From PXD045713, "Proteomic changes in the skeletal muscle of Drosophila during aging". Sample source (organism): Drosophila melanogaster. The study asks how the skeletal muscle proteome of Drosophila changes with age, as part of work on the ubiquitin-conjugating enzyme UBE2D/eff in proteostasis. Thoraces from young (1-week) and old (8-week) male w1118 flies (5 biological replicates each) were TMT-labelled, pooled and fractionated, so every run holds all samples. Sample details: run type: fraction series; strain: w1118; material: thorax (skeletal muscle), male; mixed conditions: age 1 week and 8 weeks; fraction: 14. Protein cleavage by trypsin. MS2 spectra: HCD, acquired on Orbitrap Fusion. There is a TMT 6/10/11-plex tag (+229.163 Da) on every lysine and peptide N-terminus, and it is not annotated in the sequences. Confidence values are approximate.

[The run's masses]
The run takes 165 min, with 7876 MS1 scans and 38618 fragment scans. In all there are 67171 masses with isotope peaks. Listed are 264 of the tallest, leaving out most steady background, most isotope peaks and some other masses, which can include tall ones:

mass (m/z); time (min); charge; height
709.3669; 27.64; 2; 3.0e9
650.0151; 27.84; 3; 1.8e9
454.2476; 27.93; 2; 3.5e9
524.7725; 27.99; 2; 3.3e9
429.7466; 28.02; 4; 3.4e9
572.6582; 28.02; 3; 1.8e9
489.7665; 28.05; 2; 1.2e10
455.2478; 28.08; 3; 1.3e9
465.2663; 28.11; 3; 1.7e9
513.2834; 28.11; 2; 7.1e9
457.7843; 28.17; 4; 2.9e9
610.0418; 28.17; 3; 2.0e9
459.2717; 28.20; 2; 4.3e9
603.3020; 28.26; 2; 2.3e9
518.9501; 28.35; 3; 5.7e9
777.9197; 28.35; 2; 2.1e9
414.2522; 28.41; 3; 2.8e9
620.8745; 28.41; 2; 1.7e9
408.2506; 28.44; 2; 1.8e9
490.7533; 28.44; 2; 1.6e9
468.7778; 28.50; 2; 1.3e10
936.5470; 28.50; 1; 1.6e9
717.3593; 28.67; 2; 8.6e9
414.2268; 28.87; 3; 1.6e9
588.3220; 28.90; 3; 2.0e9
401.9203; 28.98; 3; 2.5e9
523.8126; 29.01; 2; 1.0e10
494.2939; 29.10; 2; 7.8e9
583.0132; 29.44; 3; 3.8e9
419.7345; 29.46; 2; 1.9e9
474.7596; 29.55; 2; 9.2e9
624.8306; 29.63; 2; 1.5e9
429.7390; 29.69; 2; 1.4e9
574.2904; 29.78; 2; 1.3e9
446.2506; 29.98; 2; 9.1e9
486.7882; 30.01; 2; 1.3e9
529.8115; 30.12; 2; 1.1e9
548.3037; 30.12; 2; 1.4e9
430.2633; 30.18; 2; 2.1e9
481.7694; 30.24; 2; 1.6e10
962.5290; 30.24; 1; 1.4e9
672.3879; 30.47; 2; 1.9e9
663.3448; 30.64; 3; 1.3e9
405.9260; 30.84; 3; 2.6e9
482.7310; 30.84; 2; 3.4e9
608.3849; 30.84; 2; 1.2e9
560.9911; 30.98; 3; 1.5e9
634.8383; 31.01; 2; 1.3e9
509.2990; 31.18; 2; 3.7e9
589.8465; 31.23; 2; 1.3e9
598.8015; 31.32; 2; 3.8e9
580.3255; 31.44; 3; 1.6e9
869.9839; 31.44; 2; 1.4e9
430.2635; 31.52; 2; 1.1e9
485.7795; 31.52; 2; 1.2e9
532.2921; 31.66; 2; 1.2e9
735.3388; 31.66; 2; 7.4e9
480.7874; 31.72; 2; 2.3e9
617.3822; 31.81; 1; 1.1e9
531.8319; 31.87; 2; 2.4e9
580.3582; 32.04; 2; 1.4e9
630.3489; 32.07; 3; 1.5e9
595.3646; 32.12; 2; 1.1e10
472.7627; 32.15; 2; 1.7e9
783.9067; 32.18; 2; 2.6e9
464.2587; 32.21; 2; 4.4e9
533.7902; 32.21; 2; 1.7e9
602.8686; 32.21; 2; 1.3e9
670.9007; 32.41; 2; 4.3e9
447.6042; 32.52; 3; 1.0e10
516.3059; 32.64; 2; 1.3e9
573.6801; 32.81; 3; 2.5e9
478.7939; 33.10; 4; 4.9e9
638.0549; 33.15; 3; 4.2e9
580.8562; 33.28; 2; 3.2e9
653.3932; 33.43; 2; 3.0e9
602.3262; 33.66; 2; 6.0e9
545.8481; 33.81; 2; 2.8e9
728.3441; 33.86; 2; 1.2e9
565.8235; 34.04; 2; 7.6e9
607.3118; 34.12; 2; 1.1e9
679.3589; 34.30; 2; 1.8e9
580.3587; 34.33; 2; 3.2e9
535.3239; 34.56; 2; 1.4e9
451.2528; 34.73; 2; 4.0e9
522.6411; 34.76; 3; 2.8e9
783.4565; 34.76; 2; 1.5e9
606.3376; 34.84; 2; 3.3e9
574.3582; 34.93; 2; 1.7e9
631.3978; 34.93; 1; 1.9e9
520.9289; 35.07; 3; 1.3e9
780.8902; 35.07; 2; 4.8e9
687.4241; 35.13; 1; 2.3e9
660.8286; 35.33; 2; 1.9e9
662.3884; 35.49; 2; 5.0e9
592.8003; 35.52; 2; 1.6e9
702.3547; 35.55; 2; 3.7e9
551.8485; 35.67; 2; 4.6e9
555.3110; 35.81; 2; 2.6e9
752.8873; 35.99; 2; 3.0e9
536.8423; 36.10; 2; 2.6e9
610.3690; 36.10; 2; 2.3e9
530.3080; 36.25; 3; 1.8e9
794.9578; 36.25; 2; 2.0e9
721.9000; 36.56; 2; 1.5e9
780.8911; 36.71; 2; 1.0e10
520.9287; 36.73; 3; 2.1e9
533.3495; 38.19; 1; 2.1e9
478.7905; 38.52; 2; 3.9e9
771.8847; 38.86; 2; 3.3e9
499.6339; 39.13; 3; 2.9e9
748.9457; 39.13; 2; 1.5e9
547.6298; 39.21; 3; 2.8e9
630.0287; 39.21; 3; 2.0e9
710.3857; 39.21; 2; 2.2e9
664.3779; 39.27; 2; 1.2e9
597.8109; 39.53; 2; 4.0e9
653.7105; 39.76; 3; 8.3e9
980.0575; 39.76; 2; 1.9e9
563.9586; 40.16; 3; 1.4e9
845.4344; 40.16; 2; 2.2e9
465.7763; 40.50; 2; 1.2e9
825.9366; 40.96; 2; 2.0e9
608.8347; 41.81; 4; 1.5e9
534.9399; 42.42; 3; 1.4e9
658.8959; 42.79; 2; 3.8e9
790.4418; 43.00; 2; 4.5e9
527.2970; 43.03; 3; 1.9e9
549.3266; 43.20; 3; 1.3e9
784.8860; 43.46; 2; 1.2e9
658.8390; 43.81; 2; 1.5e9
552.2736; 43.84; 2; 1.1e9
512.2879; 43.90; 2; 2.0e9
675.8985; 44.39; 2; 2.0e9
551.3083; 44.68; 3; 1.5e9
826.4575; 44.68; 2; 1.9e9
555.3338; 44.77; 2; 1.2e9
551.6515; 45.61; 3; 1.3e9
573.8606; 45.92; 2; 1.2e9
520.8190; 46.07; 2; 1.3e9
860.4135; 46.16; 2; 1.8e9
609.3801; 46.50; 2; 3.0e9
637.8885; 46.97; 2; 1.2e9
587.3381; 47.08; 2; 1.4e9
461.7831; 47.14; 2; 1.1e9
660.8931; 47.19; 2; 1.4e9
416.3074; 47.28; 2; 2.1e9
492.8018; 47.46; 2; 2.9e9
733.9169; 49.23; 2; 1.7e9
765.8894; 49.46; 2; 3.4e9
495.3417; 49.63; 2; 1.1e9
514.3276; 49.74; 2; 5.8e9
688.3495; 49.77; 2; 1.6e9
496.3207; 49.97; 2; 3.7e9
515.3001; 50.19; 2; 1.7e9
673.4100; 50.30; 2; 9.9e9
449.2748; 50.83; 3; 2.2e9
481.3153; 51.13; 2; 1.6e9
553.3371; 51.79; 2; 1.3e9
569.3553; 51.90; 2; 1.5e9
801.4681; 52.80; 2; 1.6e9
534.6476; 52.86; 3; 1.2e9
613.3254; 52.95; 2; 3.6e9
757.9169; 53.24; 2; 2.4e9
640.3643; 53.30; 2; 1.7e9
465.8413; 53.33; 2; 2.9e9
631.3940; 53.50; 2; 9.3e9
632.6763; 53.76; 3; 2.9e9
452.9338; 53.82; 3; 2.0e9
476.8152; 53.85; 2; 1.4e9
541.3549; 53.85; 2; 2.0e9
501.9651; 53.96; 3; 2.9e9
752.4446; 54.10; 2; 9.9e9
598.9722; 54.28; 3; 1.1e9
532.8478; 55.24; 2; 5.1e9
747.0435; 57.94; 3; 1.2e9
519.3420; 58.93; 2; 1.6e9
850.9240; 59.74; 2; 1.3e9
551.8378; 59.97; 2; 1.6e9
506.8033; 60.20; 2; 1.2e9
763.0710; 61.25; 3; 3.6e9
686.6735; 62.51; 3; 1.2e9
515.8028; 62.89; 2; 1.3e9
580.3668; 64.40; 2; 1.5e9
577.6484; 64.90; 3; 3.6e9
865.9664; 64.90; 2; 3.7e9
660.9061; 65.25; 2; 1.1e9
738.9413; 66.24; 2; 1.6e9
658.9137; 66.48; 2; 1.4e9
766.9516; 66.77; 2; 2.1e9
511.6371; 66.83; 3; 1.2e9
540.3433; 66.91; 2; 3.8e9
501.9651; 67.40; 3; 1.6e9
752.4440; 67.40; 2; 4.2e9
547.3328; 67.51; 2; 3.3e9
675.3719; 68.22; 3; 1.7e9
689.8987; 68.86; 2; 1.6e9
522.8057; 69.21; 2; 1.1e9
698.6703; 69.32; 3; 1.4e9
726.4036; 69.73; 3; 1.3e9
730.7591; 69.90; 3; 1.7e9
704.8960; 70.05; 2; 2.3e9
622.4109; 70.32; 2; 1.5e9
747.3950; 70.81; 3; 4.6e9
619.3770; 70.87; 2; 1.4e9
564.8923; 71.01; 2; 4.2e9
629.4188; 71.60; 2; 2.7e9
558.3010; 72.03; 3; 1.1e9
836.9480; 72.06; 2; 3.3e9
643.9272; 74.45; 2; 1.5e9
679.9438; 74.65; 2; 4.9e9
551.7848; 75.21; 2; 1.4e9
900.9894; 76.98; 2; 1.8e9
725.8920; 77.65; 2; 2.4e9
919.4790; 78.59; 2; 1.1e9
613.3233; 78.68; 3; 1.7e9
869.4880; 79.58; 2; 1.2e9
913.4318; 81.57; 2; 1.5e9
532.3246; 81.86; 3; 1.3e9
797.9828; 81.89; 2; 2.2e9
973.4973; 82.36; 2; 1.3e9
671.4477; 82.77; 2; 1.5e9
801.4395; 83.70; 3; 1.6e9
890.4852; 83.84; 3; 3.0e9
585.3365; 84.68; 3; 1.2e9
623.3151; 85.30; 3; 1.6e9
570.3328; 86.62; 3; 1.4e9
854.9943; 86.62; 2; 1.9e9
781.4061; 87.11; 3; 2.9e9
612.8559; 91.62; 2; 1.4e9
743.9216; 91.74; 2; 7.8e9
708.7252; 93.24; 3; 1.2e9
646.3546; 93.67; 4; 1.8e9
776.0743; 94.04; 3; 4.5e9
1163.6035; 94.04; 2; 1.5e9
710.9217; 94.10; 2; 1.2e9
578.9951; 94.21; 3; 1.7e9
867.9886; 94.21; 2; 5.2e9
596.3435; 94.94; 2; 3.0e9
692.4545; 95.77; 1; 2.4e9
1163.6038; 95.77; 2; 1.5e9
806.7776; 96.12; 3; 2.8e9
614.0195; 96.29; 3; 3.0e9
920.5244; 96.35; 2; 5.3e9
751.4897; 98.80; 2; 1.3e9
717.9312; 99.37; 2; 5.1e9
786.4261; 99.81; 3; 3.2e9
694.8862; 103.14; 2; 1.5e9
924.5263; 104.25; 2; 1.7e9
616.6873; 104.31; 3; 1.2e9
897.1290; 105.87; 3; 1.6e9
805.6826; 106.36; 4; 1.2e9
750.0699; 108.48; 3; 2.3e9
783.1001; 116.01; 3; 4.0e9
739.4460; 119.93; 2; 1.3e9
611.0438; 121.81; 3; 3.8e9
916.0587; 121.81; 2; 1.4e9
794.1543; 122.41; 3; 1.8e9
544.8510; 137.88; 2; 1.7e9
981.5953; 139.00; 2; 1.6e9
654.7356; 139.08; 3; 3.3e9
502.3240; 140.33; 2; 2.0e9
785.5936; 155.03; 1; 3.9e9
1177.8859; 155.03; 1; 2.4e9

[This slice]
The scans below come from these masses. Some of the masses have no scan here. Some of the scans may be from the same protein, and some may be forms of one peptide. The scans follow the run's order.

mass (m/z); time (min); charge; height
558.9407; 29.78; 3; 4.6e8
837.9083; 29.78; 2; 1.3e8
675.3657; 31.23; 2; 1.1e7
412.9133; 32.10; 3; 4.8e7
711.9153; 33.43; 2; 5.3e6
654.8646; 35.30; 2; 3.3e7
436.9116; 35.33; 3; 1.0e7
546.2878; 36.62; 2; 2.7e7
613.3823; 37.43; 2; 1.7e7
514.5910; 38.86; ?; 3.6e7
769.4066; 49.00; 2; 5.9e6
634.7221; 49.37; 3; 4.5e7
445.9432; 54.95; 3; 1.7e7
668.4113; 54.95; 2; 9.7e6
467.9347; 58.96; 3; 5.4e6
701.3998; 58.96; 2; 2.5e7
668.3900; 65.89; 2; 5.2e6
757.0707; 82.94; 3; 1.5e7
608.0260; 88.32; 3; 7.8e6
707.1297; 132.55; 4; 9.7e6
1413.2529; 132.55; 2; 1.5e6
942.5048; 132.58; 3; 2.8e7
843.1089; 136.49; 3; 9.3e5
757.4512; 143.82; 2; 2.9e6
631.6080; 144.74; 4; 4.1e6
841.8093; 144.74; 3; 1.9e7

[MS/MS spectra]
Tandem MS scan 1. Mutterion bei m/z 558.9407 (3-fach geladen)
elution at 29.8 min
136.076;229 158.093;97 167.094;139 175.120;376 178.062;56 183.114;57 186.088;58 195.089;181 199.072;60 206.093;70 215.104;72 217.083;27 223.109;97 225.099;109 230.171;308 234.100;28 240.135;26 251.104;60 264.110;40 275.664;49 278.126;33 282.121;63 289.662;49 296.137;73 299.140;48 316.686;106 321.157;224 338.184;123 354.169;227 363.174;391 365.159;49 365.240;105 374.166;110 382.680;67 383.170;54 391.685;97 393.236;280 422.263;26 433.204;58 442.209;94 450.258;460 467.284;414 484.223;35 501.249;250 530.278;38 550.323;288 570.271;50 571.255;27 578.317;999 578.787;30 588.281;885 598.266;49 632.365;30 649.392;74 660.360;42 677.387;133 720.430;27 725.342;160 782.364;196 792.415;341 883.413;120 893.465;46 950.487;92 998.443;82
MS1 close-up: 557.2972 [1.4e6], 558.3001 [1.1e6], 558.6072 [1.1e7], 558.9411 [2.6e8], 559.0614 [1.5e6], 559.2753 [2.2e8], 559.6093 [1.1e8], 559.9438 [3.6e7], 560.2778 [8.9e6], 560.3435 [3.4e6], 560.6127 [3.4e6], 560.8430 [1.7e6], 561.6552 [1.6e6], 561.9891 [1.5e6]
Peaks accounted for: {"y(1) +R": 175.120, "y(2) +Y": 338.184, "y(3) +Y": 501.249, "y(4) +S": 588.281, "y(5) +H": 725.342, "y(5)^2": 363.174, "y(6) +G": 782.364, "y(6)^2": 391.685, "y(7) +T": 883.413, "y(7)^2": 442.209, "y(8) +D": 998.443, "b(1) +Y": 393.236, "b(2) +G": 450.258, "b(3) +Q": 578.317, "b(4) +V": 677.387, "b(5) +D": 792.415, "b(6) +T": 893.465, "b(7) +G": 950.487, "y(1)-NH3": 158.093, "y(2)-NH3": 321.157, "y(3)-NH3": 484.223, "y(4)-H2O": 570.271, "y(4)-NH3": 571.255, "y(5)-H2O^2": 354.169, "y(6)-H2O^2": 382.680, "y(6)-NH3^2": 383.170, "y(7)-H2O^2": 433.204, "b(4)-NH3": 660.360, "b(9)-H2O^2": 578.787, "a(1)": 365.240, "a(2)": 422.263, "a(3)": 550.323, "a(4)": 649.392, "int. GH-CO": 167.094, "int. GQ": 186.088, "int. GH": 195.089, "int. DT-H2O": 199.072, "int. VD": 215.104, "int. DT": 217.083, "int. SY-CO": 223.109, "int. HS": 225.099, "int. SY": 251.104, "int. GHS-H2O": 264.110, "int. TGH-H2O": 278.126, "int. GHS": 282.121, "int. TGH": 296.137, "imm Y": 136.076, "intact tag": 230.171}
Proposed peptide: YGQVDTGHSYYR
Match probability: 99%
Alternatives: none

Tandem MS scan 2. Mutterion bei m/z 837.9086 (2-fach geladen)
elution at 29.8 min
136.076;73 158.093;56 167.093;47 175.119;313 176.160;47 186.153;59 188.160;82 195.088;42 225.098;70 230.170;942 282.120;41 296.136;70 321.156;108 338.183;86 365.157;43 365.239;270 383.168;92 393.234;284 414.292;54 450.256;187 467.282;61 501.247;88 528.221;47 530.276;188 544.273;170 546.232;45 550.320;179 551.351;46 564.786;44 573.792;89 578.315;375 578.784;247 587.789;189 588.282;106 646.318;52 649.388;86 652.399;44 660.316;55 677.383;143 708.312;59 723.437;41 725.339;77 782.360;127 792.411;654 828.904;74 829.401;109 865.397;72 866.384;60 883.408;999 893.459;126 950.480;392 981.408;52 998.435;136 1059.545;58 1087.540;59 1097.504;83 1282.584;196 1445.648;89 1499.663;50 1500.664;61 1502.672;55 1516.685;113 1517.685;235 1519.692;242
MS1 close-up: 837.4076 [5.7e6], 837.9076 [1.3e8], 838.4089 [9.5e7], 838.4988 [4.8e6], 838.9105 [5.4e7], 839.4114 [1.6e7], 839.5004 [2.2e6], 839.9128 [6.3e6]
Same neutral mass as scan 1, at another charge and at about the same time. The peaks in common include scan 1's y(1), y(2), y(3), y(4), y(5), y(6), y(7) and y(8).
Peaks accounted for: {"y(1) +R": 175.119, "y(2) +Y": 338.183, "y(3) +Y": 501.247, "y(4) +S": 588.282, "y(5) +H": 725.339, "y(6) +G": 782.360, "y(7) +T": 883.408, "y(8) +D": 998.435, "y(9) +V": 1097.504, "y(11) +GQ": 1282.584, "b(1) +Y": 393.234, "b(2) +G": 450.256, "b(3) +Q": 578.315, "b(4) +V": 677.383, "b(5) +D": 792.411, "b(6) +T": 893.459, "b(7) +G": 950.480, "b(8) +H": 1087.540, "b(8)^2": 544.273, "b(9)^2 +S": 587.789, "y(1)-NH3": 158.093, "y(2)-NH3": 321.156, "y(5)-NH3": 708.312, "y(6)-NH3^2": 383.168, "y(7)-H2O": 865.397, "y(7)-NH3": 866.384, "y(8)-NH3": 981.408, "b(9)-H2O^2": 578.784, "b(10)-H2O^2": 660.316, "a(1)": 365.239, "a(3)": 550.320, "a(4)": 649.388, "a(8)": 1059.545, "precursor-H2O^2": 828.904, "precursor-NH3^2": 829.401, "int. GH-CO": 167.093, "int. GH": 195.088, "int. HS": 225.098, "int. GHS": 282.120, "int. TGH": 296.136, "imm Y": 136.076, "intact tag": 230.170}
Proposed peptide: YGQVDTGHSYYR
Match probability: 99%
Alternatives: none

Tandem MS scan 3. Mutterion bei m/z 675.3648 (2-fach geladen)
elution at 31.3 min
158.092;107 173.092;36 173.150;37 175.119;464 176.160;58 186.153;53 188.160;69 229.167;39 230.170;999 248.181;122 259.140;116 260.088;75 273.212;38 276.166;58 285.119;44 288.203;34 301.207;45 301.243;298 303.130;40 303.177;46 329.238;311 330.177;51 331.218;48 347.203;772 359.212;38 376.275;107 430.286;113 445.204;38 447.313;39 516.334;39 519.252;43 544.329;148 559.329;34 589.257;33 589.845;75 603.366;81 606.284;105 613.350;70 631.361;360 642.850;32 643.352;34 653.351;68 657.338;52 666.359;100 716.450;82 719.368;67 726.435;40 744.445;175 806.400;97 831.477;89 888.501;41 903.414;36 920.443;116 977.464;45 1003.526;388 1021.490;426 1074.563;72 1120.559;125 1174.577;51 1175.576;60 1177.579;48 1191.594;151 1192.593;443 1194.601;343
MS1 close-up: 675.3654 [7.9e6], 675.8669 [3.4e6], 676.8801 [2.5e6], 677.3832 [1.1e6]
Peaks accounted for: {"y(1) +R": 175.119, "y(2) +T": 276.166, "y(3) +A": 347.203, "y(5) +GD": 519.252, "y(6) +S": 606.284, "y(7) +I": 719.368, "y(8) +S": 806.400, "y(9) +N": 920.443, "y(10) +T": 1021.490, "b(1) +V": 329.238, "b(2) +T": 430.286, "b(3) +N": 544.329, "b(4) +S": 631.361, "b(5) +I": 744.445, "b(6) +S": 831.477, "b(7) +G": 888.501, "b(8) +D": 1003.526, "b(9) +A": 1074.563, "y(1)-NH3": 158.092, "y(2)-NH3": 259.140, "y(3)-NH3": 330.177, "y(4)-NH3": 445.204, "y(6)-NH3": 589.257, "y(9)-NH3": 903.414, "b(4)-H2O": 613.350, "b(5)-H2O": 726.435, "a(1)": 301.243, "a(3)": 516.334, "a(4)": 603.366, "a(5)": 716.450, "precursor-H2O^2": 666.359, "int. AT": 173.092, "int. SGD": 260.088, "int. TNS-H2O": 285.119, "int. TNS": 303.130, "intact tag": 230.170}
Proposed peptide: VTNSISGDATR
Match probability: 99%
Alternatives: none

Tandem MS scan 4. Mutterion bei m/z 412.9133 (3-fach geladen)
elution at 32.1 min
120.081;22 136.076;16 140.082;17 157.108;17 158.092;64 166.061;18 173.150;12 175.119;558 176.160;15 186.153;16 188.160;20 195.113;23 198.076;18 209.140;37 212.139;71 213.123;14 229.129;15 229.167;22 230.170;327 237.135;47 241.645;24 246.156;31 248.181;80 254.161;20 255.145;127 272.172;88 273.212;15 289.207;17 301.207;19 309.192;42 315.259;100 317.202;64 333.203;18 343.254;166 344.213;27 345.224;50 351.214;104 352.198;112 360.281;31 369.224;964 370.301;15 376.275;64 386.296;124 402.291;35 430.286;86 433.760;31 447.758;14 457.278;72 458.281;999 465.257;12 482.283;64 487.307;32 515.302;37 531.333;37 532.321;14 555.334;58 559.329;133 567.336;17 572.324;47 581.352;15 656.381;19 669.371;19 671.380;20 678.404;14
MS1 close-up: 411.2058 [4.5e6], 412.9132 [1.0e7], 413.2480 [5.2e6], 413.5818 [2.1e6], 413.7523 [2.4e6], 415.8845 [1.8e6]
Peaks accounted for: {"y(1) +R": 175.119, "y(2) +A": 246.156, "y(3) +V": 345.224, "y(4) +H": 482.283, "y(4)^2": 241.645, "y(5) +V": 581.352, "y(6) +P": 678.404, "b(1) +S": 317.202, "b(2) +I": 430.286, "b(3) +E": 559.329, "b(4) +P": 656.381, "y(1)-H2O": 157.108, "y(1)-NH3": 158.092, "y(2)-NH3": 229.129, "y(4)-NH3": 465.257, "a(1)": 289.207, "a(2)": 402.291, "a(3)": 531.333, "intact tag": 230.170}
Proposed peptide: SIEPVHVAR
Match probability: 99%
Alternatives: none

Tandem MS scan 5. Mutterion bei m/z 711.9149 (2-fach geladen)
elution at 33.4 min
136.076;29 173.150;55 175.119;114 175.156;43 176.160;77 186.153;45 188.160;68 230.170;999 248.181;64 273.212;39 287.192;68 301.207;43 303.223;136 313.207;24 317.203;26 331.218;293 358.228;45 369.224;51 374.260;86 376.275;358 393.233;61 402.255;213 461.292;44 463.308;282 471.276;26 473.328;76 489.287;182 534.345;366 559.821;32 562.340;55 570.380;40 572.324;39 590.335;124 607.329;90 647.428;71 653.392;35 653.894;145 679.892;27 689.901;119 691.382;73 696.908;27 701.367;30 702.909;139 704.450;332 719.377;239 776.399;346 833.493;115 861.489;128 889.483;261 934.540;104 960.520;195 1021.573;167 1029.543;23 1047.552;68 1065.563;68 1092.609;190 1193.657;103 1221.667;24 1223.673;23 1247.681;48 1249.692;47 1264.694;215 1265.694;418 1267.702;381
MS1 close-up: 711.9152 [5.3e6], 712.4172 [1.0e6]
Peaks accounted for: {"y(1) +K": 376.275, "y(2) +S": 463.308, "y(3) +A": 534.345, "y(4) +I": 647.428, "y(5) +G": 704.450, "y(6) +E": 833.493, "y(7) +T": 934.540, "y(8) +S": 1021.573, "y(9) +A": 1092.609, "b(1) +T": 331.218, "b(2) +A": 402.255, "b(3) +S": 489.287, "b(4) +T": 590.335, "b(5) +E": 719.377, "b(6) +G": 776.399, "b(7) +I": 889.483, "b(8) +A": 960.520, "b(9) +S": 1047.552, "b(3)-H2O": 471.276, "b(4)-H2O": 572.324, "b(5)-H2O": 701.367, "b(9)-H2O": 1029.543, "a(1)": 303.223, "a(2)": 374.260, "a(3)": 461.292, "a(4)": 562.340, "a(5)": 691.382, "a(7)": 861.489, "precursor-H2O^2": 702.909, "intact tag": 230.170}
Proposed peptide: TASTEGIASK
Match probability: 99%
Alternatives: none

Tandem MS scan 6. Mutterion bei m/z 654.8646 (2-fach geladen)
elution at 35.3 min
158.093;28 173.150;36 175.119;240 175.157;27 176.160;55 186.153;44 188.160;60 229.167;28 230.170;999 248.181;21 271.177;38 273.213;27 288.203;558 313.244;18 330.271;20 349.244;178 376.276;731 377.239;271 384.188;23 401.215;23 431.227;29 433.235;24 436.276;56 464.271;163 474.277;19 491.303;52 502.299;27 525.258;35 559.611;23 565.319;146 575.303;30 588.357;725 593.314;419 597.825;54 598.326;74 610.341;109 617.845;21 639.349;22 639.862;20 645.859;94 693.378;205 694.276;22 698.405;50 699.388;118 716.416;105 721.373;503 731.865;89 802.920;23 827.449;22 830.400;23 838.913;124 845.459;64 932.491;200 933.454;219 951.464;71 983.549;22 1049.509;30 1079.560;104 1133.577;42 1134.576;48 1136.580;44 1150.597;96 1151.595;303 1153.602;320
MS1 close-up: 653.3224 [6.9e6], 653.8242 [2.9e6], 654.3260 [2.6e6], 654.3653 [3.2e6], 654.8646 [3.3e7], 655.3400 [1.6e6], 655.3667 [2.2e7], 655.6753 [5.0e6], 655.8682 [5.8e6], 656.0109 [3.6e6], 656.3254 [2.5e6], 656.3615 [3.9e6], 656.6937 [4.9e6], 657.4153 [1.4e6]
Peaks accounted for: {"y(1) +K": 376.276, "y(2) +D": 491.303, "y(3) +P": 588.357, "y(4) +Q": 716.416, "y(5) +E": 845.459, "y(6) +S": 932.491, "b(1) +F": 377.239, "b(2) +S": 464.271, "b(3) +E": 593.314, "b(4) +Q": 721.373, "b(6) +PD": 933.454, "y(2)-NH3": 474.277, "y(4)-H2O": 698.405, "y(4)-NH3": 699.388, "y(5)-H2O": 827.449, "b(3)-H2O": 575.303, "a(1)": 349.244, "a(2)": 436.276, "a(3)": 565.319, "a(4)": 693.378, "precursor-H2O^2": 645.859, "intact tag": 230.170}
Proposed peptide: FSEQPDK
Match probability: 99%
Alternatives: none

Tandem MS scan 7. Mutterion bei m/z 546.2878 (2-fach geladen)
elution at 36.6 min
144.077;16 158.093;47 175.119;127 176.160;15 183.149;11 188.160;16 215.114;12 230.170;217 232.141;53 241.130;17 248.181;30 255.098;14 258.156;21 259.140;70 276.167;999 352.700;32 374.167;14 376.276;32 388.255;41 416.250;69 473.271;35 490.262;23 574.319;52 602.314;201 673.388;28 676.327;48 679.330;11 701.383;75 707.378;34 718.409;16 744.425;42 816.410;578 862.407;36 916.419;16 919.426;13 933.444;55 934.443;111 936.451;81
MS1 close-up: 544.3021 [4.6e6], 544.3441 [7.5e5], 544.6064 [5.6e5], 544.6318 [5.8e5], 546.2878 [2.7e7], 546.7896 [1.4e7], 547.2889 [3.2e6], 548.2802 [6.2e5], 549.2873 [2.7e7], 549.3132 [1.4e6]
Peaks accounted for: {"y(1) +R": 175.119, "y(2) +T": 276.167, "y(4) +VD": 490.262, "y(6) +GE": 676.327, "b(1) +W": 416.250, "b(2) +G": 473.271, "b(3) +E": 602.314, "b(4) +V": 701.383, "b(5) +D": 816.410, "y(1)-NH3": 158.093, "y(2)-H2O": 258.156, "y(2)-NH3": 259.140, "y(3)-NH3": 374.167, "a(1)": 388.255, "a(3)": 574.319, "a(4)": 673.388, "intact tag": 230.170}
Proposed peptide: WGEVDTR
Match probability: 99%
Alternatives: none

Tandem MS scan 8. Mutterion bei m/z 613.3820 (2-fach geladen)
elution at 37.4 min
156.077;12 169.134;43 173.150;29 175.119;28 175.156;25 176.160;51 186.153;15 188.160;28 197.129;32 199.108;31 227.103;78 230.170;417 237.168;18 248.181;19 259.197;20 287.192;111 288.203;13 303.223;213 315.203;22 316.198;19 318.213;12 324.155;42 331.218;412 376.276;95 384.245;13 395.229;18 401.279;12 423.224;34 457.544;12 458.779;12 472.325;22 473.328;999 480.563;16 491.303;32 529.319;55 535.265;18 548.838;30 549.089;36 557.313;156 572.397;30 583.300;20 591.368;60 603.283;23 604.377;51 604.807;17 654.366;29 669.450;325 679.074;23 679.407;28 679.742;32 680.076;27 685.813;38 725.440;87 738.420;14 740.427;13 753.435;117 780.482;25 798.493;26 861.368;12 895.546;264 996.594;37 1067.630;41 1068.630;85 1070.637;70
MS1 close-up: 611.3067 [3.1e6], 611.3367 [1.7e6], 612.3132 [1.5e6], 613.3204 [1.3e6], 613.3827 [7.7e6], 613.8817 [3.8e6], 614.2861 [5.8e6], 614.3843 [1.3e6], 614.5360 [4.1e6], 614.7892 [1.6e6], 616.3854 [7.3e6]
Peaks accounted for: {"y(1) +K": 376.276, "y(2) +P": 473.328, "y(3) +V": 572.397, "y(4) +P": 669.450, "y(5) +E": 798.493, "y(6) +P": 895.546, "b(1) +T": 331.218, "b(3) +PE": 557.313, "b(4) +P": 654.366, "b(5) +V": 753.435, "y(5)-H2O": 780.482, "a(1)": 303.223, "a(3)": 529.319, "a(5)": 725.440, "precursor-H2O^2": 604.377, "int. PV-CO": 169.134, "int. PV": 197.129, "int. PE-CO": 199.108, "int. PE": 227.103, "int. PEP": 324.155, "int. PEPV": 423.224, "intact tag": 230.170}
Proposed peptide: TPEPVPK
Match probability: 99%
Alternatives: none

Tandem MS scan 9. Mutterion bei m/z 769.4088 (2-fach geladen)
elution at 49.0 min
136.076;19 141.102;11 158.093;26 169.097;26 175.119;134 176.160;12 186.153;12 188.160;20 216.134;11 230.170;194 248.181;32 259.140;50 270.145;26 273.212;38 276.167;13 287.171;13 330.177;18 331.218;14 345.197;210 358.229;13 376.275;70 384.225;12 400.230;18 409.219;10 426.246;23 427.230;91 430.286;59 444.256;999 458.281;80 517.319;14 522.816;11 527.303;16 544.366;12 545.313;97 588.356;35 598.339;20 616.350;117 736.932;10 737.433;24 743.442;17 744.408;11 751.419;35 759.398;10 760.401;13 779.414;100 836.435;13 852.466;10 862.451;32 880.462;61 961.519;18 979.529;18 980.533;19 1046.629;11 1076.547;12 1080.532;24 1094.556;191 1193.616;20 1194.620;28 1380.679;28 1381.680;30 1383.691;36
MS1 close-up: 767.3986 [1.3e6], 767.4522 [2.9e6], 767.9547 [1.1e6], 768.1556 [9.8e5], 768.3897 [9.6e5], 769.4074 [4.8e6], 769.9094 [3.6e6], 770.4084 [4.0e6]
Peaks accounted for: {"y(1) +R": 175.119, "y(2) +T": 276.167, "y(4) +PA": 444.256, "y(7) +TVD": 759.398, "y(10) +SAY": 1080.532, "y(11) +I": 1193.616, "b(1) +D": 345.197, "b(2) +I": 458.281, "b(3) +S": 545.313, "b(4) +A": 616.350, "b(5) +Y": 779.414, "b(6) +T": 880.462, "b(7) +V": 979.529, "b(8) +D": 1094.556, "y(1)-NH3": 158.093, "y(2)-NH3": 259.140, "y(3)-NH3": 330.177, "y(4)-H2O": 426.246, "y(4)-NH3": 427.230, "b(3)-H2O": 527.303, "b(4)-H2O": 598.339, "b(6)-H2O": 862.451, "b(7)-H2O": 961.519, "b(8)-H2O": 1076.547, "a(2)": 430.286, "a(3)": 517.319, "a(4)": 588.356, "a(5)": 751.419, "a(6)": 852.466, "precursor-H2O^2": 760.401, "int. PA-CO": 141.102, "int. PA": 169.097, "int. PAT": 270.145, "imm Y": 136.076, "intact tag": 230.170, "b(7)+i": 980.533, "y(11)+i": 1194.620}
Proposed peptide: DISAYTVDPATR
Match probability: 99%
Alternatives: none

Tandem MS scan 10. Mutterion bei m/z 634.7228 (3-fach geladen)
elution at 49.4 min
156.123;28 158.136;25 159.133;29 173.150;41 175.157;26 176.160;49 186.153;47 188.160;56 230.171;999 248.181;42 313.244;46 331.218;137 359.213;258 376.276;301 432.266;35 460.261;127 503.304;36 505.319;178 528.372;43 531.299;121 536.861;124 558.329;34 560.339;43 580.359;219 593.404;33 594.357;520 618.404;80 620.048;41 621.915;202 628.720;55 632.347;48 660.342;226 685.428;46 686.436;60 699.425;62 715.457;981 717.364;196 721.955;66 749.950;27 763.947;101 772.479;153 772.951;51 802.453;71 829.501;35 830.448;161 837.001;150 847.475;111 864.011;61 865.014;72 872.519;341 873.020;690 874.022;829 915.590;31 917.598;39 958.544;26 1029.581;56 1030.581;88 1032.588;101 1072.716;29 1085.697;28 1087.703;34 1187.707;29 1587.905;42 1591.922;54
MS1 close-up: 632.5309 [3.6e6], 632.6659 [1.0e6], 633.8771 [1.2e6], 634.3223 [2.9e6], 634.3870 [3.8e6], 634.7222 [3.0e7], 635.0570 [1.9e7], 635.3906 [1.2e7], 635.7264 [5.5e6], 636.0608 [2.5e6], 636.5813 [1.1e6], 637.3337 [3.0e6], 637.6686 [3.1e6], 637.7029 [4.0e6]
Peaks accounted for: {"y(1) +K": 376.276, "y(2) +E": 505.319, "y(3) +L": 618.404, "y(4) +P": 715.457, "y(5) +K": 1072.716, "y(5)^2": 536.861, "y(6)^2 +L": 593.404, "y(7)^2 +G": 621.915, "y(8)^2 +E": 686.436, "y(9)^2 +A": 721.955, "y(10)^2 +T": 772.479, "b(1) +E": 359.213, "b(2) +T": 460.261, "b(3) +A": 531.299, "b(4) +E": 660.342, "b(5) +G": 717.364, "b(6) +L": 830.448, "b(7) +K": 1187.707, "b(7)^2": 594.357, "b(9)^2 +PL": 699.425, "b(10)^2 +E": 763.947, "a(1)": 331.218, "a(2)": 432.266, "a(3)": 503.304, "a(4)": 632.347, "a(6)": 802.453, "precursor-H2O^3": 628.720, "int. GLK": 528.372, "intact tag": 230.171}
Proposed peptide: ETAEGLKPLEK
Match probability: 99%
Alternatives: none

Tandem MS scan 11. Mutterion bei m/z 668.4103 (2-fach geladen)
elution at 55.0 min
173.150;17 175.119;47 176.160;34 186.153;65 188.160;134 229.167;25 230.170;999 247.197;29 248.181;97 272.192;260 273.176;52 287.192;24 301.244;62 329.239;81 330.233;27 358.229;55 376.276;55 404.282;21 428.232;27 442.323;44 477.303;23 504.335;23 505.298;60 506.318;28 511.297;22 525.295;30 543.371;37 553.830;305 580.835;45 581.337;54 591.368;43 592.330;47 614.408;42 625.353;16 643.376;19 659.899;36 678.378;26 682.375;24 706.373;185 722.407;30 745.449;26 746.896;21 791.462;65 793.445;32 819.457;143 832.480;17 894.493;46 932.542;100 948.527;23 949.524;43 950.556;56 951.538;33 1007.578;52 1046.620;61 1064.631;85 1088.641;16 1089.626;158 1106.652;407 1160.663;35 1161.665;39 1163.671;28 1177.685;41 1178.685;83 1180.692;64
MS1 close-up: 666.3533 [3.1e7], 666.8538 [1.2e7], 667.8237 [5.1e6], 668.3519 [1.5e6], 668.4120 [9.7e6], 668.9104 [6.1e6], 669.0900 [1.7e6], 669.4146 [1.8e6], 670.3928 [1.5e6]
Peaks accounted for: {"y(1) +K": 376.276, "y(2) +Q": 504.335, "y(3) +S": 591.368, "y(4) +M": 722.407, "y(5) +A": 793.445, "y(6) +T": 894.493, "y(7) +L": 1007.578, "b(1) +V": 329.239, "b(2) +L": 442.323, "b(3) +T": 543.371, "b(4) +A": 614.408, "b(5) +M": 745.449, "b(6) +S": 832.480, "a(1)": 301.244, "precursor-NH3^2": 659.899, "intact tag": 230.170}
Proposed peptide: VLTAMSQK
Match probability: 90%
Alternatives: none

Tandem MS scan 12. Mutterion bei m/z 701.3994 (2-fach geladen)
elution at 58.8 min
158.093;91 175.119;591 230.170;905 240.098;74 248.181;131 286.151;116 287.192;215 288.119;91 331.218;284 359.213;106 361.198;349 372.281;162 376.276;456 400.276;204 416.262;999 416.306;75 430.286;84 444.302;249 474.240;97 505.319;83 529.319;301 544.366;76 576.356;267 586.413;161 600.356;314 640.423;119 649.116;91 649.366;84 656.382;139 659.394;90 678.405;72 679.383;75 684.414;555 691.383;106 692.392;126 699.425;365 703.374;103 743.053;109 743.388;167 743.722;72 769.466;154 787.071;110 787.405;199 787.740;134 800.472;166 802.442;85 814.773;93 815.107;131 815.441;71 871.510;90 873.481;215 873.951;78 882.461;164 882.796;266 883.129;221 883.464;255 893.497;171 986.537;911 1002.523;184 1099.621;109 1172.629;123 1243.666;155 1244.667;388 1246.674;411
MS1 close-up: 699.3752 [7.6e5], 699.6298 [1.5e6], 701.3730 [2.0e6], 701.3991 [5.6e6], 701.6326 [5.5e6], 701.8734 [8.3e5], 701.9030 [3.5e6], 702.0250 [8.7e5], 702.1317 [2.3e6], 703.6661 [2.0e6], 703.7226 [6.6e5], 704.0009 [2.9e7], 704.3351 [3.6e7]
Peaks accounted for: {"y(1) +R": 175.119, "y(3) +LQ": 416.262, "y(6) +TAD": 703.374, "y(7) +V": 802.442, "y(8) +A": 873.481, "y(9) +E": 1002.523, "b(1) +G": 287.192, "b(2) +I": 400.276, "b(3) +E": 529.319, "b(4) +A": 600.356, "b(5) +V": 699.425, "b(6) +T": 800.472, "b(7) +A": 871.510, "b(8) +D": 986.537, "b(9) +L": 1099.621, "y(1)-NH3": 158.093, "y(2)-NH3": 286.151, "a(2)": 372.281, "precursor-H2O^2": 692.392, "int. TAD": 288.119, "intact tag": 230.170}
Proposed peptide: GIEAVTADLQR
Match probability: 99%
Alternatives: none

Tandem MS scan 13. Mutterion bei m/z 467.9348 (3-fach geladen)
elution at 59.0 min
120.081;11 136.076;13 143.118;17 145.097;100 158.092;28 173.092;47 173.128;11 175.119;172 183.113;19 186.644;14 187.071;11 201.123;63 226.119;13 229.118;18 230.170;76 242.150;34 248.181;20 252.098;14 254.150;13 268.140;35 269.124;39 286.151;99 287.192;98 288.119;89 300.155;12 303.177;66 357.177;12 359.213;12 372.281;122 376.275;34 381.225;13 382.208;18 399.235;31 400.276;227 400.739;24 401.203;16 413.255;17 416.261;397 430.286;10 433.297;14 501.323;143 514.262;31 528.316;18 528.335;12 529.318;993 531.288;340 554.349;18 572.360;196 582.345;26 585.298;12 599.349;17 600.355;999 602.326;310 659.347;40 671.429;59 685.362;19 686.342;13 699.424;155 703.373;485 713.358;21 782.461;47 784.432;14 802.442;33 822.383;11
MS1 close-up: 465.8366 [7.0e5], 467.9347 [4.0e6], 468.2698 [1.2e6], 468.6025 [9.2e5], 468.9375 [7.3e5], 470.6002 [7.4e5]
Same neutral mass as scan 12, in a different charge state and at about the same time. Shared peaks include that scan's b(2), b(3), b(4), b(5), y(1), y(3), y(6) and y(7).
Peaks accounted for: {"y(1) +R": 175.119, "y(2) +Q": 303.177, "y(3) +L": 416.261, "y(4) +D": 531.288, "y(5) +A": 602.326, "y(6) +T": 703.373, "y(7) +V": 802.442, "b(1) +G": 287.192, "b(2) +I": 400.276, "b(3) +E": 529.318, "b(4) +A": 600.355, "b(5) +V": 699.424, "y(1)-NH3": 158.092, "y(2)-NH3": 286.151, "y(3)-NH3": 399.235, "y(4)-NH3": 514.262, "y(5)-NH3": 585.298, "y(6)-H2O": 685.362, "y(6)-NH3": 686.342, "y(7)-H2O": 784.432, "b(4)-H2O": 582.345, "b(6)-H2O": 782.461, "a(2)": 372.281, "a(3)": 501.323, "a(4)": 572.360, "a(5)": 671.429, "int. TA-CO": 145.097, "int. TA": 173.092, "int. VT-CO": 173.128, "int. VT-H2O": 183.113, "int. AD": 187.071, "int. VT": 201.123, "int. DL": 229.118, "int. LQ": 242.150, "int. TAD": 288.119, "int. EAV": 300.155, "int. DLQ": 357.177, "int. EAVT": 401.203, "intact tag": 230.170}
Proposed peptide: GIEAVTADLQR
Match probability: 99%
Alternatives: none

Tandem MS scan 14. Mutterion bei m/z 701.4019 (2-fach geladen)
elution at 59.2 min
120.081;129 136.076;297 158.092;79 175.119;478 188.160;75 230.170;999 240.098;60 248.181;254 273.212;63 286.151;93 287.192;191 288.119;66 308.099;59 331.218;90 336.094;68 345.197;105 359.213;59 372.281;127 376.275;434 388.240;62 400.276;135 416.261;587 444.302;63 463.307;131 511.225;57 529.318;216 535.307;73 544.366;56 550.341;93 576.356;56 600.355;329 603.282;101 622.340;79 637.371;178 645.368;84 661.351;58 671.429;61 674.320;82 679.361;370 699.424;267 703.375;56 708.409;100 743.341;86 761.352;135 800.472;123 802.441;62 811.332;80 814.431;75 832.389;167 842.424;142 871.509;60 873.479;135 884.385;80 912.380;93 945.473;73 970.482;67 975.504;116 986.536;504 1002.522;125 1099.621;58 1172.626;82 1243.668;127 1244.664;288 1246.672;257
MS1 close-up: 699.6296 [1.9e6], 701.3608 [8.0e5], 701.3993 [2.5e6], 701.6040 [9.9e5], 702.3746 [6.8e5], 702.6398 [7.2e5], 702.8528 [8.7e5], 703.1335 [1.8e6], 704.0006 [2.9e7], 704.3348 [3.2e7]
The same precursor as scan 12 and at about the same time. The peaks in common include that scan's b(8), b(9), y(1), y(3), y(6), y(7), y(8) and y(9).
Peaks accounted for: {"y(1) +R": 175.119, "y(3) +LQ": 416.261, "y(6) +TAD": 703.375, "y(7) +V": 802.441, "y(8) +A": 873.479, "y(9) +E": 1002.522, "b(1) +G": 287.192, "b(2) +I": 400.276, "b(3) +E": 529.318, "b(4) +A": 600.355, "b(5) +V": 699.424, "b(6) +T": 800.472, "b(7) +A": 871.509, "b(8) +D": 986.536, "b(9) +L": 1099.621, "y(1)-NH3": 158.092, "y(2)-NH3": 286.151, "a(2)": 372.281, "a(5)": 671.429, "int. TAD": 288.119, "intact tag": 230.170}
Proposed peptide: GIEAVTADLQR
Match probability: 99%
Alternatives: none

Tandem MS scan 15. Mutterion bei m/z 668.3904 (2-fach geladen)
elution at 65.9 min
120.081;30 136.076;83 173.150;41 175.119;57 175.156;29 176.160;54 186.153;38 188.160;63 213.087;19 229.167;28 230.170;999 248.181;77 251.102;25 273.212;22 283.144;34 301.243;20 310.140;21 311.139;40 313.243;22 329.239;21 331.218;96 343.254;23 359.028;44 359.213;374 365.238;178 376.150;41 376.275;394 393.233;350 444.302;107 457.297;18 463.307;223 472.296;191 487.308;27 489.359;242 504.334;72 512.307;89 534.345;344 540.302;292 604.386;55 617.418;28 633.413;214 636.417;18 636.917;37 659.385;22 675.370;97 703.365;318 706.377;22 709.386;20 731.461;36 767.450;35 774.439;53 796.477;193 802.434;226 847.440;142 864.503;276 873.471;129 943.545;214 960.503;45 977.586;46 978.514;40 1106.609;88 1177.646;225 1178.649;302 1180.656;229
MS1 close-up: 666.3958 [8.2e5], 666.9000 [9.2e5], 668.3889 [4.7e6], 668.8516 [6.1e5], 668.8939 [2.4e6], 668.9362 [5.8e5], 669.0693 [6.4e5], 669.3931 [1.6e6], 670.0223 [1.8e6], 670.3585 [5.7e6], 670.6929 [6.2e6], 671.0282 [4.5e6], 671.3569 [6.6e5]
Peaks accounted for: {"y(1) +K": 376.275, "y(2) +S": 463.307, "y(3) +A": 534.345, "y(4) +V": 633.413, "y(5) +Y": 796.477, "y(6) +F": 943.545, "b(1) +Y": 393.233, "b(2) +F": 540.302, "b(3) +Y": 703.365, "b(4) +V": 802.434, "b(5) +A": 873.471, "b(6) +S": 960.503, "a(1)": 365.238, "a(2)": 512.307, "a(3)": 675.370, "a(4)": 774.439, "precursor-H2O^2": 659.385, "int. FY-CO": 283.144, "int. FY": 311.139, "imm F": 120.081, "imm Y": 136.076, "intact tag": 230.170}
Proposed peptide: YFYVASK
Match probability: 99%
Alternatives: none

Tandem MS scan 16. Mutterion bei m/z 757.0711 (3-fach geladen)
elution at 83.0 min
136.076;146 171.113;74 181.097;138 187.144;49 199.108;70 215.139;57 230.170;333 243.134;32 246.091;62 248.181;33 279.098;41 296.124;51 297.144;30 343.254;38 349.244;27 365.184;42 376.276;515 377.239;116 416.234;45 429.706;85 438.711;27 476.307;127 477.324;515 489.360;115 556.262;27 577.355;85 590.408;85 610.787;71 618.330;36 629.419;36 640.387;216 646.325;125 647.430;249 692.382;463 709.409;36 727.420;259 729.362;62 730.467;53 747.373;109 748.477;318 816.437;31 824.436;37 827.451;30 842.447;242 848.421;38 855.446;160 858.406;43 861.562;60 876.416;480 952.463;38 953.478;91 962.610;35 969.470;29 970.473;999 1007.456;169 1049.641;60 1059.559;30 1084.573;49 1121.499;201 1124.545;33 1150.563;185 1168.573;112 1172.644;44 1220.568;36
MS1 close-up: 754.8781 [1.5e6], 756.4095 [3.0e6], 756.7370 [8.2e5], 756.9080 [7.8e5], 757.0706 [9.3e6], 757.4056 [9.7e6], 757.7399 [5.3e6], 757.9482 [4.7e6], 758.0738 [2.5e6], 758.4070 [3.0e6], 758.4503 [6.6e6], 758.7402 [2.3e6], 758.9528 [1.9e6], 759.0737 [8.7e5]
Peaks accounted for: {"y(1) +K": 376.276, "y(2) +L": 489.360, "y(3) +T": 590.408, "y(4) +G": 647.430, "y(5) +T": 748.477, "y(6) +I": 861.562, "y(7) +T": 962.610, "y(8) +S": 1049.641, "b(2) +AD": 416.234, "b(4) +TE": 646.325, "b(5) +T": 747.373, "b(6) +E": 876.416, "b(7) +M": 1007.456, "b(8) +N": 1121.499, "b(9) +V": 1220.568, "y(4)-H2O": 629.419, "y(5)-H2O": 730.467, "b(5)-H2O": 729.362, "b(6)-H2O": 858.406, "a(4)": 618.330, "a(6)": 848.421, "intact tag": 230.170}
Proposed peptide: ADTETEMNVSTITGTLK
Match probability: 99%
Alternatives: none

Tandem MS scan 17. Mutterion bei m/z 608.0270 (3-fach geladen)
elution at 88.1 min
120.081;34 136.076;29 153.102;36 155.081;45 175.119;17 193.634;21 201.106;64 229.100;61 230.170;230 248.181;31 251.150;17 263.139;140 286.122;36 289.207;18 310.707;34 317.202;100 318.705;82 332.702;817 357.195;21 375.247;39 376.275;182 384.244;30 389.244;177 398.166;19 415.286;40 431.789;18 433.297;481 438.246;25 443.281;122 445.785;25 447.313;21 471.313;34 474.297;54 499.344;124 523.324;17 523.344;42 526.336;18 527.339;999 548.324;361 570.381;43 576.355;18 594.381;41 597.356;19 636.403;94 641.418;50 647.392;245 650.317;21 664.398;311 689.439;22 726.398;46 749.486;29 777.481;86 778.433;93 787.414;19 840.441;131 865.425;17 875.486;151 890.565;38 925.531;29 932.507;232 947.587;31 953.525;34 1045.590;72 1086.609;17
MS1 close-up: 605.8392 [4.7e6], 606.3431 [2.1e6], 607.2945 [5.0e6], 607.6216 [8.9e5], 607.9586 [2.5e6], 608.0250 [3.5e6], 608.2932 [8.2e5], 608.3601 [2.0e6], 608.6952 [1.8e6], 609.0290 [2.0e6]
Peaks accounted for: {"y(1) +K": 376.275, "y(2) +G": 433.297, "y(3) +D": 548.324, "y(4) +V": 647.392, "y(5) +M": 778.433, "y(6) +P": 875.486, "y(6)^2": 438.246, "y(7) +G": 932.507, "y(8) +L": 1045.590, "b(1) +S": 317.202, "b(3) +PL": 527.339, "b(4) +H": 664.398, "b(4)^2": 332.702, "b(5) +L": 777.481, "b(5)^2": 389.244, "b(6) +L": 890.565, "b(6)^2": 445.785, "b(7) +G": 947.587, "b(7)^2": 474.297, "y(2)-H2O": 415.286, "a(1)": 289.207, "a(3)": 499.344, "a(4)": 636.403, "a(5)": 749.486, "int. GP": 155.081, "int. PM-CO": 201.106, "int. PM": 229.100, "int. LH": 251.150, "int. GPM": 286.122, "intact tag": 230.170}
Proposed peptide: SPLHLLGPMVDGK
Match probability: 99%
Alternatives: none

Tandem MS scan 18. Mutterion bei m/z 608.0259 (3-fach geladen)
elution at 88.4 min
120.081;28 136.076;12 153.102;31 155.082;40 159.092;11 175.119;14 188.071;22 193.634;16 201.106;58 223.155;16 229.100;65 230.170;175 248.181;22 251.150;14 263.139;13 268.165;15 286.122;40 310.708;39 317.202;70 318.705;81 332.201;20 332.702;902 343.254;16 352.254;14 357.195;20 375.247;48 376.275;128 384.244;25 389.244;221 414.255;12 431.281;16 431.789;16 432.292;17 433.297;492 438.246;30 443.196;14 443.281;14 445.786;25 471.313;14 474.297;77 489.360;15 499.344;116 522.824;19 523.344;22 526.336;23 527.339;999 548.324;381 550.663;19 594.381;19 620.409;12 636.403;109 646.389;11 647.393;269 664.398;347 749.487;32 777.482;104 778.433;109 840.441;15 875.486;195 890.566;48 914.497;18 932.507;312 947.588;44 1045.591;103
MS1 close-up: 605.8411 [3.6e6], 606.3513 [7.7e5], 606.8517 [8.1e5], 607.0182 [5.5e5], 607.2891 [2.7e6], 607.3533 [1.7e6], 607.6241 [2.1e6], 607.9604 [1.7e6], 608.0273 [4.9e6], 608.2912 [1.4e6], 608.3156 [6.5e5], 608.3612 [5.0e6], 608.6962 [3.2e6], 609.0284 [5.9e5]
The same precursor as scan 17 and at about the same time. Recurring here: scan 17's y(2), y(3), y(4), y(5), y(6), y(6)^2, y(7) and y(8).
Peaks accounted for: {"y(1) +K": 376.275, "y(2) +G": 433.297, "y(3) +D": 548.324, "y(4) +V": 647.393, "y(5) +M": 778.433, "y(6) +P": 875.486, "y(6)^2": 438.246, "y(7) +G": 932.507, "y(8) +L": 1045.591, "b(1) +S": 317.202, "b(2) +P": 414.255, "b(3) +L": 527.339, "b(4) +H": 664.398, "b(4)^2": 332.702, "b(5) +L": 777.482, "b(5)^2": 389.244, "b(6) +L": 890.566, "b(6)^2": 445.786, "b(7) +G": 947.588, "b(7)^2": 474.297, "b(8)^2 +P": 522.824, "y(7)-H2O": 914.497, "b(4)-H2O": 646.389, "a(3)": 499.344, "a(4)": 636.403, "a(5)": 749.487, "int. GP": 155.082, "int. PM-CO": 201.106, "int. LH-CO": 223.155, "int. PM": 229.100, "int. LH": 251.150, "int. LGP": 268.165, "int. GPM": 286.122, "int. PMVD": 443.196, "intact tag": 230.170}
Proposed peptide: SPLHLLGPMVDGK
Match probability: 99%
Alternatives: none

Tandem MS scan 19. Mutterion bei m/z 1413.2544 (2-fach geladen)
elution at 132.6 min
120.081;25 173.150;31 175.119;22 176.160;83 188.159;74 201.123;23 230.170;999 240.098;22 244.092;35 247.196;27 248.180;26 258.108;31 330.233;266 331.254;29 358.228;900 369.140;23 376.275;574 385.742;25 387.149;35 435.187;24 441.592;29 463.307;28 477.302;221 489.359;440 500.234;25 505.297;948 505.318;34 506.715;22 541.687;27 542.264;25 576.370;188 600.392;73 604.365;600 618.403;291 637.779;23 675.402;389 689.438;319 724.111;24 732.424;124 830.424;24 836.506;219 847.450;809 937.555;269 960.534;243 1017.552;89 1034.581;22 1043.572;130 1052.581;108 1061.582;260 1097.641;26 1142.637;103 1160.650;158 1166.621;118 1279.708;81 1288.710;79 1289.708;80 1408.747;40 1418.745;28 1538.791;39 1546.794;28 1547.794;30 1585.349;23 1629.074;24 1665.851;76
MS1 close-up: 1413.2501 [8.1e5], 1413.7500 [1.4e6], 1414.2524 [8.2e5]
Peaks accounted for: {"y(1) +K": 376.275, "y(2) +L": 489.359, "y(3) +E": 618.403, "y(4) +A": 689.438, "y(5) +F": 836.506, "y(6) +T": 937.555, "y(7) +D": 1052.581, "y(8) +N": 1166.621, "y(9) +L": 1279.708, "y(10) +E": 1408.747, "y(12) +QE": 1665.851, "b(1) +Q": 358.228, "b(2) +F": 505.297, "b(3) +V": 604.365, "b(4) +A": 675.402, "b(5) +G": 732.424, "b(6) +D": 847.450, "b(7) +L": 960.534, "b(8) +T": 1061.582, "b(9) +V": 1160.650, "b(10) +Q": 1288.710, "b(12) +EE": 1546.794, "y(3)-H2O": 600.392, "b(6)-NH3": 830.424, "b(8)-H2O": 1043.572, "b(9)-H2O": 1142.637, "a(1)": 330.233, "a(2)": 477.302, "a(3)": 576.370, "int. TV": 201.123, "int. QE-H2O": 240.098, "int. AGD": 244.092, "int. QE": 258.108, "int. QEE-H2O": 369.140, "int. QEE": 387.149, "int. DTFA": 435.187, "int. QEEL": 500.234, "imm F": 120.081, "intact tag": 230.170, "b(10)+i": 1289.708, "b(12)+i": 1547.794}
Proposed peptide: QFVAGDLTVQEELNDTFAELK
Match probability: 99%
Alternatives: none

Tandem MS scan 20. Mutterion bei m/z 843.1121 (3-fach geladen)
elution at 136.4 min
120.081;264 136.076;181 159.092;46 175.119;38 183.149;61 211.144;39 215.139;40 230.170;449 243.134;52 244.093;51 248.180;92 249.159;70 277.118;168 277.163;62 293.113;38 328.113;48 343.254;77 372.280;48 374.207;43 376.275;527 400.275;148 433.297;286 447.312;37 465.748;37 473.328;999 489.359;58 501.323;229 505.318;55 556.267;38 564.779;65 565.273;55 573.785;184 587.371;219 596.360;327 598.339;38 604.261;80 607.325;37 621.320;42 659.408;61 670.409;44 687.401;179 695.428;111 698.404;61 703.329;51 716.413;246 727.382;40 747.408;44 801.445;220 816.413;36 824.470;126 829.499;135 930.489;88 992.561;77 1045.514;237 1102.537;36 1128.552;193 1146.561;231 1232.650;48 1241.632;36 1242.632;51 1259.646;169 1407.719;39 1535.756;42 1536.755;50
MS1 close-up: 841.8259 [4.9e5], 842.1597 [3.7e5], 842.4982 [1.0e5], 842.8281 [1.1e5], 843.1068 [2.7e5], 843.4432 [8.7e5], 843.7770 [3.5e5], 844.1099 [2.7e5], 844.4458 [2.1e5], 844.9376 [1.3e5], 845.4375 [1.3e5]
Peaks accounted for: {"y(1) +K": 376.275, "y(2) +P": 473.328, "y(3) +N": 587.371, "y(4) +E": 716.413, "y(5) +L": 829.499, "y(6) +Y": 992.561, "b(2) +GI": 400.275, "b(3) +T": 501.323, "b(4) +W": 687.401, "b(5) +N": 801.445, "b(6) +E": 930.489, "b(7) +D": 1045.514, "b(8) +T": 1146.561, "b(9) +L": 1259.646, "b(11) +FE": 1535.756, "y(4)-H2O": 698.404, "b(8)-H2O": 1128.552, "b(9)-H2O": 1241.632, "a(2)": 372.280, "a(4)": 659.408, "int. IT": 215.139, "int. LE": 243.134, "int. NE": 244.093, "int. FE": 277.118, "int. EY": 293.113, "imm F": 120.081, "imm Y": 136.076, "imm W": 159.092, "intact tag": 230.170, "b(9)-H2O+i": 1242.632, "b(11)+i": 1536.755}
Proposed peptide: GITWNEDTLFEYLENPK
Match probability: 99%
Alternatives: none

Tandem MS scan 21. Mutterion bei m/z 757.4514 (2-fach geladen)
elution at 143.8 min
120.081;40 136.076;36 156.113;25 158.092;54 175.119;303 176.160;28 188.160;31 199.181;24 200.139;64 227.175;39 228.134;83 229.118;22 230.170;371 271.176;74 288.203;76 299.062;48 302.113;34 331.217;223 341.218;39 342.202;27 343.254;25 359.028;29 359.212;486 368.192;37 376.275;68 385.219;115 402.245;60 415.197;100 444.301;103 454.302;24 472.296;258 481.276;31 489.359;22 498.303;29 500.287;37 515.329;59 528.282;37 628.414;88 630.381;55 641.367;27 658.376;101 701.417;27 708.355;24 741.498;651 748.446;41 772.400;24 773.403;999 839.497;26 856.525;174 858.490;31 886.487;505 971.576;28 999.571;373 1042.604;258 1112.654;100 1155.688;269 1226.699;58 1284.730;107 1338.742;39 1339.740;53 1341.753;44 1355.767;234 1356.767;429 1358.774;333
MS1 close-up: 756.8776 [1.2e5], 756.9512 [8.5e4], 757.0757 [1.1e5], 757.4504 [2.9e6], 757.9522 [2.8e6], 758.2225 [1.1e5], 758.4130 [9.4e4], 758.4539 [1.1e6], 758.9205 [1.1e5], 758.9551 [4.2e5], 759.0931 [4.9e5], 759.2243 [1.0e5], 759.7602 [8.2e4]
Peaks accounted for: {"y(1) +R": 175.119, "y(2) +L": 288.203, "y(3) +N": 402.245, "y(4) +L": 515.329, "y(5) +L": 628.414, "y(6) +I": 741.498, "y(7) +D": 856.525, "y(8) +W": 1042.604, "y(9) +L": 1155.688, "b(1) +E": 359.212, "b(2) +L": 472.296, "b(3) +W": 658.376, "b(4) +D": 773.403, "b(5) +I": 886.487, "b(6) +L": 999.571, "b(7) +L": 1112.654, "b(8) +N": 1226.699, "y(1)-NH3": 158.092, "y(2)-NH3": 271.176, "y(3)-NH3": 385.219, "y(4)-NH3": 498.303, "y(7)-NH3": 839.497, "a(1)": 331.217, "a(2)": 444.301, "a(3)": 630.381, "a(5)": 858.490, "a(6)": 971.576, "precursor-H2O^2": 748.446, "int. IL-CO": 199.181, "int. LN-CO": 200.139, "int. IL": 227.175, "int. LN": 228.134, "int. DI": 229.118, "int. WD": 302.113, "int. LLN": 341.218, "int. DIL": 342.202, "int. LWD": 415.197, "int. ILLN": 454.302, "int. LWDI": 528.282, "intact tag": 230.170}
Proposed peptide: ELWDILLNLR
Match probability: 99%
Alternatives: none

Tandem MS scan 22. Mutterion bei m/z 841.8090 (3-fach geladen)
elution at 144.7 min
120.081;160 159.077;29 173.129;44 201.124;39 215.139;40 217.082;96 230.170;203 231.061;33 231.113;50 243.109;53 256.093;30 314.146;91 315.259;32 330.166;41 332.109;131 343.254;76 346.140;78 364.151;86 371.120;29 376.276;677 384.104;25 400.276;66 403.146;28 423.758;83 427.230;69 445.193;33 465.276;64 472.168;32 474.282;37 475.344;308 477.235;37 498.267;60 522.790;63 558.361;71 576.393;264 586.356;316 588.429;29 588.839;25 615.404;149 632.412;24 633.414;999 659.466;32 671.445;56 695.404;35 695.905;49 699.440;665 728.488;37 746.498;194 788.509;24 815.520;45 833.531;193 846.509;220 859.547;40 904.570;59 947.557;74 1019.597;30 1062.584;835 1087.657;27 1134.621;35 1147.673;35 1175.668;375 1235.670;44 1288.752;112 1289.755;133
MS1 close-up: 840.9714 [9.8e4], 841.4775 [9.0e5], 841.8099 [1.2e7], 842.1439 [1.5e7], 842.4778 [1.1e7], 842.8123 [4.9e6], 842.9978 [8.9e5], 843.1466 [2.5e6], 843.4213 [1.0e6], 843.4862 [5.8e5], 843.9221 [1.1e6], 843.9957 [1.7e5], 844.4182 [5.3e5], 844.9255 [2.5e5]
Peaks accounted for: {"y(1) +K": 376.276, "y(2) +V": 475.344, "y(3) +T": 576.393, "y(4) +G": 633.414, "y(5) +I": 746.498, "y(6) +S": 833.531, "y(7) +A": 904.570, "y(8) +D": 1019.597, "y(9) +D": 1134.621, "y(10) +T": 1235.670, "b(1) +I": 343.254, "b(2) +G": 400.276, "b(3) +W": 586.356, "b(4) +I": 699.440, "b(5) +F": 846.509, "b(6) +T": 947.557, "b(7) +D": 1062.584, "b(8) +L": 1175.668, "b(9) +I": 1288.752, "y(4)-H2O": 615.404, "y(5)-H2O": 728.488, "y(6)-H2O": 815.520, "a(1)": 315.259, "a(3)": 558.361, "a(4)": 671.445, "a(8)": 1147.673, "int. AS": 159.077, "int. SI-CO": 173.129, "int. SI": 201.124, "int. IT": 215.139, "int. TD": 217.082, "int. DD": 231.061, "int. TDL": 330.166, "int. TDD": 332.109, "int. FTD-H2O": 346.140, "int. FTD": 364.151, "int. TDDA": 403.146, "int. ITDD": 445.193, "int. IFTD": 477.235, "imm F": 120.081, "intact tag": 230.170, "b(9)+i": 1289.755}
Proposed peptide: IGWIFTDLITDDASIGTVK
Match probability: 99%
Alternatives: none

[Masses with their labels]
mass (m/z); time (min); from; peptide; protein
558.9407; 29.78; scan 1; YGQVDTGHSYYR; MKP-like
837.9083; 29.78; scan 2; YGQVDTGHSYYR; MKP-like
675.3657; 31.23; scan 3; VTNSISGDATR; Pyridoxal-dependent decarboxylase domain-containing protein 1 (Q9VRG8)
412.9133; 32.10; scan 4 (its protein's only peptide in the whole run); SIEPVHVAR; SCAR (rests on one peptide)
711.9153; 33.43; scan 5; TASTEGIASK; Mical
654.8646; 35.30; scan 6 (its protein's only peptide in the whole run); FSEQPDK; RE51958p (Q86NS1) (rests on one peptide)
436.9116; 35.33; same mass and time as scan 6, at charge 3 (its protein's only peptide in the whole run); FSEQPDK; RE51958p (Q86NS1) (rests on one peptide)
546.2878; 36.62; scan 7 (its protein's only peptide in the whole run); WGEVDTR; RabGGTb (rests on one peptide)
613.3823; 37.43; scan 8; TPEPVPK; ATP-binding cassette sub-family F member 1 (Q9VYW4)
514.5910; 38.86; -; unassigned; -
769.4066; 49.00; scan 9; DISAYTVDPATR; Mical
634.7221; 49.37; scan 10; ETAEGLKPLEK; Pyridoxal-dependent decarboxylase domain-containing protein 1 (Q9VRG8)
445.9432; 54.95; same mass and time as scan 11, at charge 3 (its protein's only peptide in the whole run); VLTAMSQK; Epac (rests on one peptide)
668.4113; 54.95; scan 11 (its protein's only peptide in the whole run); VLTAMSQK; Epac (rests on one peptide)
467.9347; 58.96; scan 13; GIEAVTADLQR; Pyridoxal-dependent decarboxylase domain-containing protein 1 (Q9VRG8)
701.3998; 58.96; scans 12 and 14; GIEAVTADLQR; Pyridoxal-dependent decarboxylase domain-containing protein 1 (Q9VRG8)
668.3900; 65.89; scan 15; YFYVASK; MKP-like
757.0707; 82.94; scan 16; ADTETEMNVSTITGTLK; Eato
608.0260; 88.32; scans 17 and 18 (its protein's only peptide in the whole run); SPLHLLGPMVDGK; IP09275p (Q29QN8) (rests on one peptide)
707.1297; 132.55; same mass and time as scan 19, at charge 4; QFVAGDLTVQEELNDTFAELK; ATP-binding cassette sub-family F member 1 (Q9VYW4)
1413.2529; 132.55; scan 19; QFVAGDLTVQEELNDTFAELK; ATP-binding cassette sub-family F member 1 (Q9VYW4)
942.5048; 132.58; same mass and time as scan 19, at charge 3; QFVAGDLTVQEELNDTFAELK; ATP-binding cassette sub-family F member 1 (Q9VYW4)
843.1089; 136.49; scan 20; GITWNEDTLFEYLENPK; Cyt-c-p
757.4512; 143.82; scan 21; ELWDILLNLR; Eato
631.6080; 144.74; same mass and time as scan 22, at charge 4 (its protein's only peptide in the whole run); IGWIFTDLITDDASIGTVK; Npl4 (rests on one peptide)
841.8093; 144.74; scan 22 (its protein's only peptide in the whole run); IGWIFTDLITDDASIGTVK; Npl4 (rests on one peptide)

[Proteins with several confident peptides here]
- Scans 1, 2 and 15: 2 peptides of Dual specificity protein phosphatase (MKP-like, X2JEB8). These scans cover residues 109-120 and 152-158 of its 235 residues.
- Scans 3, 10, 12, 13 and 14: 3 peptides of Pyridoxal-dependent decarboxylase domain-containing protein 1 (Dmel\CG1486, Q9VRG8). These scans cover residues 149-159, 468-478 and 675-685 of its 852 residues.
- Scans 5 and 9: 2 peptides of [F-actin]-monooxygenase Mical (Mical, Q86BA1). These scans cover residues 496-507 and 3172-3181 of its 4723 residues.
- Scans 8 and 19: 2 peptides of ATP-binding cassette sub-family F member 1 (Dmel\CG1703, Q9VYW4). These scans cover residues 255-261 and 448-468 of its 901 residues.
- Scans 16 and 21: 2 peptides of Engulfment ABC transporter in the ovary, isoform B (Eato, Q0E8Q7). These scans cover residues 630-639 and 1492-1508 of its 1597 residues.